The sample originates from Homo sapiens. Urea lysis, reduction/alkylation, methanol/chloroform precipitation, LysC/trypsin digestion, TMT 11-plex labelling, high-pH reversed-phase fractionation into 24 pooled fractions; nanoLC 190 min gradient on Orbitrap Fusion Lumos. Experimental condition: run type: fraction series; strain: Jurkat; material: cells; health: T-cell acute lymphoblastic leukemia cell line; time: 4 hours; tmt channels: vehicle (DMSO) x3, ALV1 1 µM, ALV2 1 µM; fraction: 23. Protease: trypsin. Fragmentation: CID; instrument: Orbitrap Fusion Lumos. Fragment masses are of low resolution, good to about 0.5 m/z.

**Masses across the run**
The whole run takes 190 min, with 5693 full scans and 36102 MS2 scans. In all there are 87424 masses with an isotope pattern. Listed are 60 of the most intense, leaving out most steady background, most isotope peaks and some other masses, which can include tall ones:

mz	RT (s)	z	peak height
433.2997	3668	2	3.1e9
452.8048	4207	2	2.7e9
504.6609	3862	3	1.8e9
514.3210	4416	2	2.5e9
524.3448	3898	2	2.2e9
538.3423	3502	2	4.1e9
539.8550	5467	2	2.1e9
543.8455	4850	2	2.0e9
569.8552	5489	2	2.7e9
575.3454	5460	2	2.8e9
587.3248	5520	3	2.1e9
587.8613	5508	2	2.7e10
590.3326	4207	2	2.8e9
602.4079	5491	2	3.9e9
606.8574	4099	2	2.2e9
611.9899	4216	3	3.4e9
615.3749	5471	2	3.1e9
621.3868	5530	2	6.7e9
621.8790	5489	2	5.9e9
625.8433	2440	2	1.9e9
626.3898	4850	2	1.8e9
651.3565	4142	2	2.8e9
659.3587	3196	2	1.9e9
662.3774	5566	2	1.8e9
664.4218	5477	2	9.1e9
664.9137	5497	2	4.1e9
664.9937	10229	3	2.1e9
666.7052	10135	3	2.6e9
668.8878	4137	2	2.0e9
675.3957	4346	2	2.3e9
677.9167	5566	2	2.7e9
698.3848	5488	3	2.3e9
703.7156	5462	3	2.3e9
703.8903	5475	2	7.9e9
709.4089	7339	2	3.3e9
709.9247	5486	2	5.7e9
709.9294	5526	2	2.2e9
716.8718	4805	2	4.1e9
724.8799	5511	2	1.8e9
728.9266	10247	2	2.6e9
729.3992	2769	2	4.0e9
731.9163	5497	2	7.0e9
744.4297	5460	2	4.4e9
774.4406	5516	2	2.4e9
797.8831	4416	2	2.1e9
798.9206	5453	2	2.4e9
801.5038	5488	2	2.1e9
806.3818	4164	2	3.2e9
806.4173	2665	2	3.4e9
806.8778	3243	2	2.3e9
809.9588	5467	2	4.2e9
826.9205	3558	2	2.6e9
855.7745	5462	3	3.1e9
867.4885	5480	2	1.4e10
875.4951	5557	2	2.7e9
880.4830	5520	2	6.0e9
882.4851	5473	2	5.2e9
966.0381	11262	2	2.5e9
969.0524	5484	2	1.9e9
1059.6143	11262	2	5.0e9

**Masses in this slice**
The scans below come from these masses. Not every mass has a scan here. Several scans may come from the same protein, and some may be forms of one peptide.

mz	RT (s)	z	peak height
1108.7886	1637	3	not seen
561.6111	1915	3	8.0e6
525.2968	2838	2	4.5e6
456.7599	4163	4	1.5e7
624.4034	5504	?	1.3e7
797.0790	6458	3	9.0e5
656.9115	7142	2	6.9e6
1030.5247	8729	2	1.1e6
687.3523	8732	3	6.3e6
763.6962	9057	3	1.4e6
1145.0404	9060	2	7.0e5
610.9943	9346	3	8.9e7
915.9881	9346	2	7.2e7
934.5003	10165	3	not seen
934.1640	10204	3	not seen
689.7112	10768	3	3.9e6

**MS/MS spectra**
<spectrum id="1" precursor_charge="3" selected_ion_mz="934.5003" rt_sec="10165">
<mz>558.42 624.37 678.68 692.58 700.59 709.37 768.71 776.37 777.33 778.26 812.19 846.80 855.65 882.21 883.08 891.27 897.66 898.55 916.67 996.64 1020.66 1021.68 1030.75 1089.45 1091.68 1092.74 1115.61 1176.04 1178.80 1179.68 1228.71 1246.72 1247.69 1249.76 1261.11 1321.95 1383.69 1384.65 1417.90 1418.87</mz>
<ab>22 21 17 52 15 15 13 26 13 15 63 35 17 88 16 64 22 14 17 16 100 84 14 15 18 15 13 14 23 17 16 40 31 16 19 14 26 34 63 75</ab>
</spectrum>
Peak labels: y3 +FTK[TMT6plex] at 624.37 | y7 at 1020.66 | y8 +A at 1091.68 | y9 +S at 1178.80 | y10 +A at 1249.76 | y12 +PA at 1417.90 | y12^2 at 709.37 | y13^2 +H at 778.26 | y17^3 at 678.68 | b3 +[TMT6plex]-EQA at 558.42 | b5 +PL at 768.71 | b6 +E at 897.66 | b8 +MS at 1115.61 | b9 +M at 1246.72 | b10 +H at 1383.69 | b10^2 at 692.58 | b12^2 +PA at 776.37 | b13^2 +A at 812.19 | b14^2 +S at 855.65 | b15^2 +A at 891.27 | b19^2 at 1089.45 | y12-H2O^2 at 700.59 | b9-H2O at 1228.71 | b15-H2O^2 at 882.21 | b18-H2O^2 at 1030.75 | b6 iso1 at 898.55 | y8 iso1 at 1092.74 | y9 iso1 at 1179.68 | b9 iso1 at 1247.69
Top candidate: [TMT6plex]-EQAPLEMSMHPAASAPLSVFTK[TMT6plex] isolated at M+1
Probability correct: 0.99

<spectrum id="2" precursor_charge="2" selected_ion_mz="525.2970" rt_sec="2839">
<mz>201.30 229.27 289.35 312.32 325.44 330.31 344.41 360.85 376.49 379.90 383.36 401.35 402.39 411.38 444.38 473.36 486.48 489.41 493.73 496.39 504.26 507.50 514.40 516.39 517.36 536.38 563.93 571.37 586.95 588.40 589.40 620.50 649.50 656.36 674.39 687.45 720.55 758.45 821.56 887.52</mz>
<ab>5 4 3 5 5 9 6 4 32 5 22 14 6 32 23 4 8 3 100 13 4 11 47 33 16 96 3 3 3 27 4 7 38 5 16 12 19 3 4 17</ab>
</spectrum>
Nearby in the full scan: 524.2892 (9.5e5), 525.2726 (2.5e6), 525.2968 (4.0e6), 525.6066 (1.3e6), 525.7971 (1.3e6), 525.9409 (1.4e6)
Peak labels: y1 +K[TMT6plex] at 376.49 | y2 +C[Carbamidomethyl] at 536.38 | y3 +L at 649.50 | y4 +A at 720.55 | y4^2 at 360.85 | y5 +T at 821.56 | y5^2 at 411.38 | b2 +DL at 229.27 | b3 +T at 330.31 | b4 +A at 401.35 | b5 +L at 514.40 | b6 +C[Carbamidomethyl] at 674.39 | b3-H2O at 312.32 | b4-H2O at 383.36 | b5-H2O at 496.39 | b6-H2O at 656.36 | a2 at 201.30 | precursor-H2O^2 at 516.39
Top candidate: DLTALC[Carbamidomethyl]K[TMT6plex]
Probability correct: 0.98

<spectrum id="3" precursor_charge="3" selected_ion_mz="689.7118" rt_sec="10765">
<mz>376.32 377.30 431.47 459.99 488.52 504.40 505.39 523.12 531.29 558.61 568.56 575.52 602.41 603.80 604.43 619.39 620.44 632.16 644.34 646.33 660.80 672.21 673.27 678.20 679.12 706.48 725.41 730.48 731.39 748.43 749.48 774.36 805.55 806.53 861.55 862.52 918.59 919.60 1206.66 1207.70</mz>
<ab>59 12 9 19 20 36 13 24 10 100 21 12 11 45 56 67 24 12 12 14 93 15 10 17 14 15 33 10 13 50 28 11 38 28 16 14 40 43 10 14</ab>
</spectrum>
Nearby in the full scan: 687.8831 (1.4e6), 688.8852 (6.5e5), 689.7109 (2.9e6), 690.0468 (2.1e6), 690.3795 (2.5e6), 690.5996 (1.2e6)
Peak labels: y1 +K[TMT6plex] at 376.32 | y2 +Q at 504.40 | y3 +D at 619.39 | y4 +E at 748.43 | y5 +L at 861.55 | y5^2 at 431.47 | y8^2 +GC[Carbamidomethyl]A at 575.52 | y9^2 +I at 632.16 | b4 at 706.48 | b5 +V at 805.55 | b6 +I at 918.59 | b6^2 at 459.99 | b7^2 +G at 488.52 | b8^2 +C[Carbamidomethyl] at 568.56 | b9 +A at 1206.66 | b9^2 at 603.80 | b10^2 +L at 660.80 | y3-NH3 at 602.41 | y4-H2O at 730.48 | y4-NH3 at 731.39 | y2 iso1 at 505.39 | y3 iso1 at 620.44 | y4 iso1 at 749.48
Top candidate: [TMT6plex]-FQ[Deamidated]SIVIGC[Carbamidomethyl]ALEDQK[TMT6plex]
Probability correct: 0.80

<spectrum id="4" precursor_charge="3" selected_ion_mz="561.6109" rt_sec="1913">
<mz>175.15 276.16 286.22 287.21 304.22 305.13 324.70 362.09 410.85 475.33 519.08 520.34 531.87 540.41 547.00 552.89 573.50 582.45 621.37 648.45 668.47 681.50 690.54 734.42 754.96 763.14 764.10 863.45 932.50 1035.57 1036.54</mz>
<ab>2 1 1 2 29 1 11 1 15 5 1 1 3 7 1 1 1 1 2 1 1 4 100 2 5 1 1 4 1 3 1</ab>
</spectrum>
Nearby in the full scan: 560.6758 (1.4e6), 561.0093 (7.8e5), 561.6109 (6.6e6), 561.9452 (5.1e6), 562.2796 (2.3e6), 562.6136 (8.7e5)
Peak labels: y1 +R at 175.15 | y2 +E at 304.22 | y5 +TTD at 621.37 | y6 +L at 734.42 | y7 +E at 863.45 | y9 +GD at 1035.57 | b3 +[TMT6plex]-RFD at 648.45 | b3^2 at 324.70 | b5^2 +GD at 410.85 | b6^2 +E at 475.33 | b7^2 +L at 531.87 | b10^2 +TTD at 690.54 | b11^2 +E at 754.96 | b10-H2O^2 at 681.50 | y9 iso1 at 1036.54
Top candidate: [TMT6plex]-RFDGDELTTDER
Probability correct: 0.99

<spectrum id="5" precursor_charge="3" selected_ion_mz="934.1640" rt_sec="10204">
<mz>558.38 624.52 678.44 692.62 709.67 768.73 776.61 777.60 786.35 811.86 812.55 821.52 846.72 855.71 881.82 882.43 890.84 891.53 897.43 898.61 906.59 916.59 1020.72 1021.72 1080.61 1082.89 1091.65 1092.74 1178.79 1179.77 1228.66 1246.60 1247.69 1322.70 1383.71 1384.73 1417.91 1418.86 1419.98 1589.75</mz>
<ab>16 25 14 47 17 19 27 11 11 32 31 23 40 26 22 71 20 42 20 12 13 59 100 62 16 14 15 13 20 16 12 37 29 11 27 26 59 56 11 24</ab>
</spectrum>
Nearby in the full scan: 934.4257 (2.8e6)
Peak labels: y3 +FTK[TMT6plex] at 624.52 | y7 at 1020.72 | y8 +A at 1091.65 | y9 +S at 1178.79 | y12 +PAA at 1417.91 | y12^2 at 709.67 | y17^3 at 678.44 | b3 +[TMT6plex]-EQA at 558.38 | b6 +PLE at 897.43 | b9 +MSM at 1246.60 | b10 +H at 1383.71 | b10^2 at 692.62 | b12^2 +PA at 776.61 | b13^2 +A at 811.86 | b14^2 +S at 855.71 | b15^2 +A at 890.84 | y6-NH3 at 906.59 | b9-H2O at 1228.66 | b14-H2O^2 at 846.72 | b6 iso1 at 898.61 | y7 iso1 at 1021.72 | y8 iso1 at 1092.74 | y9 iso1 at 1179.77 | b9 iso1 at 1247.69 | b10 iso1 at 1384.73 | y12 iso1 at 1418.86
Top candidate: [TMT6plex]-EQAPLEMSMHPAASAPLSVFTK[TMT6plex]
Probability correct: 0.90

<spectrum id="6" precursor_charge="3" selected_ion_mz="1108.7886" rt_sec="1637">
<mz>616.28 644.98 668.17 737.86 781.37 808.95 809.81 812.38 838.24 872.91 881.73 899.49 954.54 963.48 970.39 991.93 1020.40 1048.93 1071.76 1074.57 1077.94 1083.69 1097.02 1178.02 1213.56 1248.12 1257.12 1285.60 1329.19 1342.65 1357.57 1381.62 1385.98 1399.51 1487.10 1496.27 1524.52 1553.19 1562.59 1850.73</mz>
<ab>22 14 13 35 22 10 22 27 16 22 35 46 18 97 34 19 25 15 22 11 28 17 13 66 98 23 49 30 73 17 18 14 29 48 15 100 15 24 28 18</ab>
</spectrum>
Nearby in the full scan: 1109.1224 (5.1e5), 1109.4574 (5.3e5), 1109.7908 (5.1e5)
Peak labels: y9 at 668.17 | y11 +GS at 812.38 | y12 +S at 899.49 | y13 +A at 970.39 | y17 at 1342.65 | y18 +G at 1399.51 | y19 +Y at 1562.59 | y23 at 1850.73 | b13^2 at 616.28 | b14^2 +G at 644.98 | b16^2 +GE at 737.86 | b17^2 +S at 781.37 | b18^2 +G at 809.81 | b19^2 +G at 838.24 | b20^2 +S at 881.73 | b21^2 +Y at 963.48 | b22^2 +G at 991.93 | b23^2 +G at 1020.40 | b24^2 +G at 1048.93 | b26^2 +EE at 1178.02 | b28^2 +AS at 1257.12 | b30^2 +GS at 1329.19 | b31^2 +G at 1357.57 | b32^2 +G at 1385.98 | b34^2 +GY at 1496.27 | b35^2 +G at 1524.52 | b36^2 +G at 1553.19 | b20-H2O^2 at 872.91 | b21-H2O^2 at 954.54 | b28-H2O^2 at 1248.12 | b34-H2O^2 at 1487.10 | b27^2 or b13-H2O at 1213.56 | y16 or b29^2 at 1285.60 | y34-H2O^2 or y18-H2O at 1381.62
Top candidate: [TMT6plex]-GGSGGSHGGGSGFGGESGGSYGGGEEASGSGGGYGGGSG
Probability correct: 0.99

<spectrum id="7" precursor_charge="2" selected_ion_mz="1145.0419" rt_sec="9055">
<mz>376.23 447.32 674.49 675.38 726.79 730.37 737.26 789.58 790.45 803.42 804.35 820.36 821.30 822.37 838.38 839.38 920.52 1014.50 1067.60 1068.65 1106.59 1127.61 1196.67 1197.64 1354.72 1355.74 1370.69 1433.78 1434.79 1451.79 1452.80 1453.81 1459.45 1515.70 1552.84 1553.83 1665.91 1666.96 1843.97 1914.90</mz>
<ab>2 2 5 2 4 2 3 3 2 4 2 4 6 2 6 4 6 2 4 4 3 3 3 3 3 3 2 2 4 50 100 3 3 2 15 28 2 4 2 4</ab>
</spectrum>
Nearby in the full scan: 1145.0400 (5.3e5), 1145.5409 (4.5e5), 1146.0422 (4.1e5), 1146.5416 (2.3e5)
Peak labels: y1 +K[TMT6plex] at 376.23 | y2 +A at 447.32 | y4 +NL at 674.49 | y5 +D at 789.58 | y6 +M at 920.52 | y7 +F at 1067.60 | y8 +E at 1196.67 | y10 +GT at 1354.72 | y11 +P at 1451.79 | y12 +T at 1552.84 | y13 +I at 1665.91 | b6 at 737.26 | b7 +T at 838.38 | y11-H2O at 1433.78 | y11-NH3 at 1434.79 | b7-H2O at 820.36 | b7-NH3 at 821.30 | y4 iso1 at 675.38 | b7-NH3 iso1 at 822.37 | b7 iso1 at 839.38 | y7 iso1 at 1068.65
Top candidate: FDSNC[Carbamidomethyl]ITPGTEFMDNLAK[TMT6plex]
Probability correct: 0.99

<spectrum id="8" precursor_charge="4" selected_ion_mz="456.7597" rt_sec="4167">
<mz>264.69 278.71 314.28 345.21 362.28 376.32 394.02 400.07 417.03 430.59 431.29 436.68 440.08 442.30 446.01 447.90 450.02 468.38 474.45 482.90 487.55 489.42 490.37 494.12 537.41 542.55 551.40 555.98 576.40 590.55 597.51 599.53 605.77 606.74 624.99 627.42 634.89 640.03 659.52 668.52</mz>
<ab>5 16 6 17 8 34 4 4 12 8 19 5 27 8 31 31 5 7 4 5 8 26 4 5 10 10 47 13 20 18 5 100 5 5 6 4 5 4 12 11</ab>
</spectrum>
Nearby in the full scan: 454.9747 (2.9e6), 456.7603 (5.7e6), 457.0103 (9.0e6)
Peak labels: y1 +K[TMT6plex] at 376.32 | y2 +I at 489.42 | y3 +S at 576.40 | y6^2 +LHF at 487.55 | y7^2 +H at 555.98 | y8^2 +S at 599.53 | y9^2 +A at 634.89 | b1 +[TMT6plex]-D at 345.21 | b4 +NPA at 627.42 | b7^2 +SHL at 482.90 | b8^2 +H at 551.40 | b9^2 +F at 624.99 | b10^2 +S at 668.52 | b10^3 at 446.01 | y8-H2O^2 at 590.55 | b2-NH3 at 442.30 | b10-H2O^2 at 659.52 | a2 at 431.29 | y2 iso1 at 490.37
Top candidate: [TMT6plex]-DNPASHLHFSIK[TMT6plex]
Probability correct: 0.99

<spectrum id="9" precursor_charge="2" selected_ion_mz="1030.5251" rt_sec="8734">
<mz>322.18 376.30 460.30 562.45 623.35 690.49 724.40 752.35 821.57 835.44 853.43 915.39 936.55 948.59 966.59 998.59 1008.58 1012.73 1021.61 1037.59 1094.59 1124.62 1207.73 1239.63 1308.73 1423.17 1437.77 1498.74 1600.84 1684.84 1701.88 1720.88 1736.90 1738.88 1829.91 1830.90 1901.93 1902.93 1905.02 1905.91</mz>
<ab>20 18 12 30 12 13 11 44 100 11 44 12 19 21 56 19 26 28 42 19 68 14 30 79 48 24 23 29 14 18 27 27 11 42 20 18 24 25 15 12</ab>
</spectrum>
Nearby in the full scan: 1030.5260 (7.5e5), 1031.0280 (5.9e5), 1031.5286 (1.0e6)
Peak labels: y1 +K[TMT6plex] at 376.30 | y2 +W at 562.45 | y3 +Q at 690.49 | y4 +M at 821.57 | y5 +D at 936.55 | y7 +AS at 1094.59 | y8 +L at 1207.73 | y9 +T at 1308.73 | y10 +E at 1437.77 | y11 +Y at 1600.84 | y12 +T at 1701.88 | b2 +[TMT6plex]-ET at 460.30 | b3 +Y at 623.35 | b4 +E at 752.35 | b5 +T at 853.43 | b6 +L at 966.59 | b7 +A at 1037.59 | b8 +S at 1124.62 | b9 +D at 1239.63 | b11 +MQ at 1498.74 | b12 +W at 1684.84 | b5-H2O at 835.44 | b6-H2O at 948.59 | a4 at 724.40 | precursor-H2O^2 at 1021.61
Top candidate: [TMT6plex]-ETYETLASDMQWK[TMT6plex]
Probability correct: 0.99

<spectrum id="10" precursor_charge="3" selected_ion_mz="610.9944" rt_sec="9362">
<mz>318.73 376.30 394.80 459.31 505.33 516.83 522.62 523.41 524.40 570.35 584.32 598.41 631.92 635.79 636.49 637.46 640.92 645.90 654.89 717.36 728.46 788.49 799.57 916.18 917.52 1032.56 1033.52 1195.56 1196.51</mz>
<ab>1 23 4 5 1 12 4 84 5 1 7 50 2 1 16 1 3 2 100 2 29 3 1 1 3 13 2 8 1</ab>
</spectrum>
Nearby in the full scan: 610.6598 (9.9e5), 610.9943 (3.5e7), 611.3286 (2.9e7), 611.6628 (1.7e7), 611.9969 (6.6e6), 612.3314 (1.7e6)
Peak labels: y1 +K[TMT6plex] at 376.30 | y2 +F at 523.41 | y3 +I at 636.49 | y4 +Y at 799.57 | y6^2 +ED at 522.62 | b3 +[TMT6plex]-DPQ at 570.35 | b4 +F at 717.36 | b5 +A at 788.49 | b5^2 at 394.80 | b6 +E at 917.52 | b6^2 at 459.31 | b7 +D at 1032.56 | b7^2 at 516.83 | b8 +Y at 1195.56 | b8^2 at 598.41 | b9^2 +I at 654.89 | b10^2 +F at 728.46 | b9-H2O^2 at 645.90 | y2 iso1 at 524.40 | y3 iso1 at 637.46 | b7 iso1 at 1033.52 | b8 iso1 at 1196.51
Top candidate: [TMT6plex]-DPQFAEDYIFK[TMT6plex]
Probability correct: 0.99

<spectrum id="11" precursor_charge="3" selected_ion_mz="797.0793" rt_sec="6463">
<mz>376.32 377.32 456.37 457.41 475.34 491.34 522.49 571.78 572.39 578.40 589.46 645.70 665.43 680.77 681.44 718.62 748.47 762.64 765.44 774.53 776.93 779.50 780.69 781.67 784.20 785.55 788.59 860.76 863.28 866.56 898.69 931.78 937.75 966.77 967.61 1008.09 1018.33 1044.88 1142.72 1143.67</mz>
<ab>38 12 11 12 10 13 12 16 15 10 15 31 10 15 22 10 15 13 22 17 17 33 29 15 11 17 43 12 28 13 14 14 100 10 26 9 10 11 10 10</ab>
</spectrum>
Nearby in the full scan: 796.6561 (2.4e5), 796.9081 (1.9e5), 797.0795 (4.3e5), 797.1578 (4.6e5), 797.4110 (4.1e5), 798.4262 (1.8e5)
Peak labels: y1 +K[TMT6plex] at 376.32 | y2 +D at 491.34 | y3 +S at 578.40 | y4 +S at 665.43 | y6 +NS at 866.56 | b3 +[TMT6plex]-GGI at 457.41 | b9^2 at 522.49 | b10 +V at 1142.72 | b10^2 at 571.78 | b11^2 +F at 645.70 | b12^2 +A at 680.77 | b13^2 +Y at 762.64 | b15^2 +NS at 863.28 | y1 iso1 at 377.32
Top candidate: [TMT6plex]-GGIGAQC[Carbamidomethyl]GLVFAYNSSSDK[TMT6plex]
Probability correct: 0.90

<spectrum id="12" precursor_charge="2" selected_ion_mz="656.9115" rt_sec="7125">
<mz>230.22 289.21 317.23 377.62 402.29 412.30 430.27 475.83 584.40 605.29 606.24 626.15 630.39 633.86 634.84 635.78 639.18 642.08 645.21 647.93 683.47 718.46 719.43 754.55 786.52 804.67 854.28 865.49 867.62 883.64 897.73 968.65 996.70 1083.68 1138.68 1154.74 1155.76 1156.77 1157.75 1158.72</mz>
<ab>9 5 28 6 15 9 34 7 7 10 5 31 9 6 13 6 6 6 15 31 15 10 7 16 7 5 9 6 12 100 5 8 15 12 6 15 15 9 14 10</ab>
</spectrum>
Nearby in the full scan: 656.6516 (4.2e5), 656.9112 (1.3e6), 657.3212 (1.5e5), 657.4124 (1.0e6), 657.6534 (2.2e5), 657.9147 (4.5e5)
Peak labels: y6 at 630.39 | y8 +GV at 786.52 | y9 +P at 883.64 | y10 +L at 996.70 | b1 +[TMT6plex]-S at 317.23 | b2 +L at 430.27 | b4 +PG at 584.40 | b5 +V at 683.47 | b6 +A at 754.55 | b7 +L at 867.62 | b8 +T at 968.65 | b10 +LG at 1138.68 | y9-H2O at 865.49 | b2-H2O at 412.30 | a1 at 289.21 | a2 at 402.29 | precursor-H2O^2 at 647.93
Top candidate: [TMT6plex]-SLPGVALTLGR
Probability correct: 0.99

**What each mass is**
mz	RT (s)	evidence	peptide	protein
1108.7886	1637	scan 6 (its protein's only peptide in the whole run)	[TMT6plex]-GGSGGSHGGGSGFGGESGGSYGGGEEASGSGGGYGGGSG	KRT9 (or a close relative), a contaminant (rests on one peptide)
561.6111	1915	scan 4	[TMT6plex]-RFDGDELTTDER	ZZEF1
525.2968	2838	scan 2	DLTALC[Carbamidomethyl]K[TMT6plex]	KDM1A
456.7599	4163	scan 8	[TMT6plex]-DNPASHLHFSIK[TMT6plex]	TAF2
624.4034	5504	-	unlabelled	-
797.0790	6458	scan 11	[TMT6plex]-GGIGAQC[Carbamidomethyl]GLVFAYNSSSDK[TMT6plex]	ZZEF1
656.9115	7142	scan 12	[TMT6plex]-SLPGVALTLGR	PPP4R1
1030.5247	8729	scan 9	[TMT6plex]-ETYETLASDMQWK[TMT6plex]	PPP4R1
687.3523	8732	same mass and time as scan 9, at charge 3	[TMT6plex]-ETYETLASDMQWK[TMT6plex]	PPP4R1
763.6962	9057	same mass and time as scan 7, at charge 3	FDSNC[Carbamidomethyl]ITPGTEFMDNLAK[TMT6plex]	XRN2
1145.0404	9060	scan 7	FDSNC[Carbamidomethyl]ITPGTEFMDNLAK[TMT6plex]	XRN2
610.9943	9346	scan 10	[TMT6plex]-DPQFAEDYIFK[TMT6plex]	XRN2
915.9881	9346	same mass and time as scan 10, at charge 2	[TMT6plex]-DPQFAEDYIFK[TMT6plex]	XRN2
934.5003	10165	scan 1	[TMT6plex]-EQAPLEMSMHPAASAPLSVFTK[TMT6plex] isolated at M+1	TAF2
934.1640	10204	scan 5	[TMT6plex]-EQAPLEMSMHPAASAPLSVFTK[TMT6plex]	TAF2
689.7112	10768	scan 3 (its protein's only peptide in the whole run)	[TMT6plex]-FQ[Deamidated]SIVIGC[Carbamidomethyl]ALEDQK[TMT6plex] (uncertain)	BAG2, if the peptide is right (rests on one peptide)

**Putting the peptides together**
- Scans 1, 5 and 8: 2 peptides of Transcription initiation factor TFIID subunit 2 (TAF2, Q6P1X5). These scans cover residues 425-436 and 1115-1136 of its 1199 residues.
- Scans 4 and 11: 2 peptides of Zinc finger ZZ-type and EF-hand domain-containing protein 1 (ZZEF1, O43149). These scans cover residues 592-610 and 2502-2513 of its 2961 residues.
- Scans 7 and 10: 2 peptides of 5'-3' exoribonuclease 2 (XRN2, Q9H0D6). These scans cover residues 155-172 and 757-767 of its 950 residues.
- Scans 9 and 12: 2 peptides of Serine/threonine-protein phosphatase 4 regulatory subunit 1 (PPP4R1, Q8TF05). These scans cover residues 648-658 and 666-678 of its 950 residues.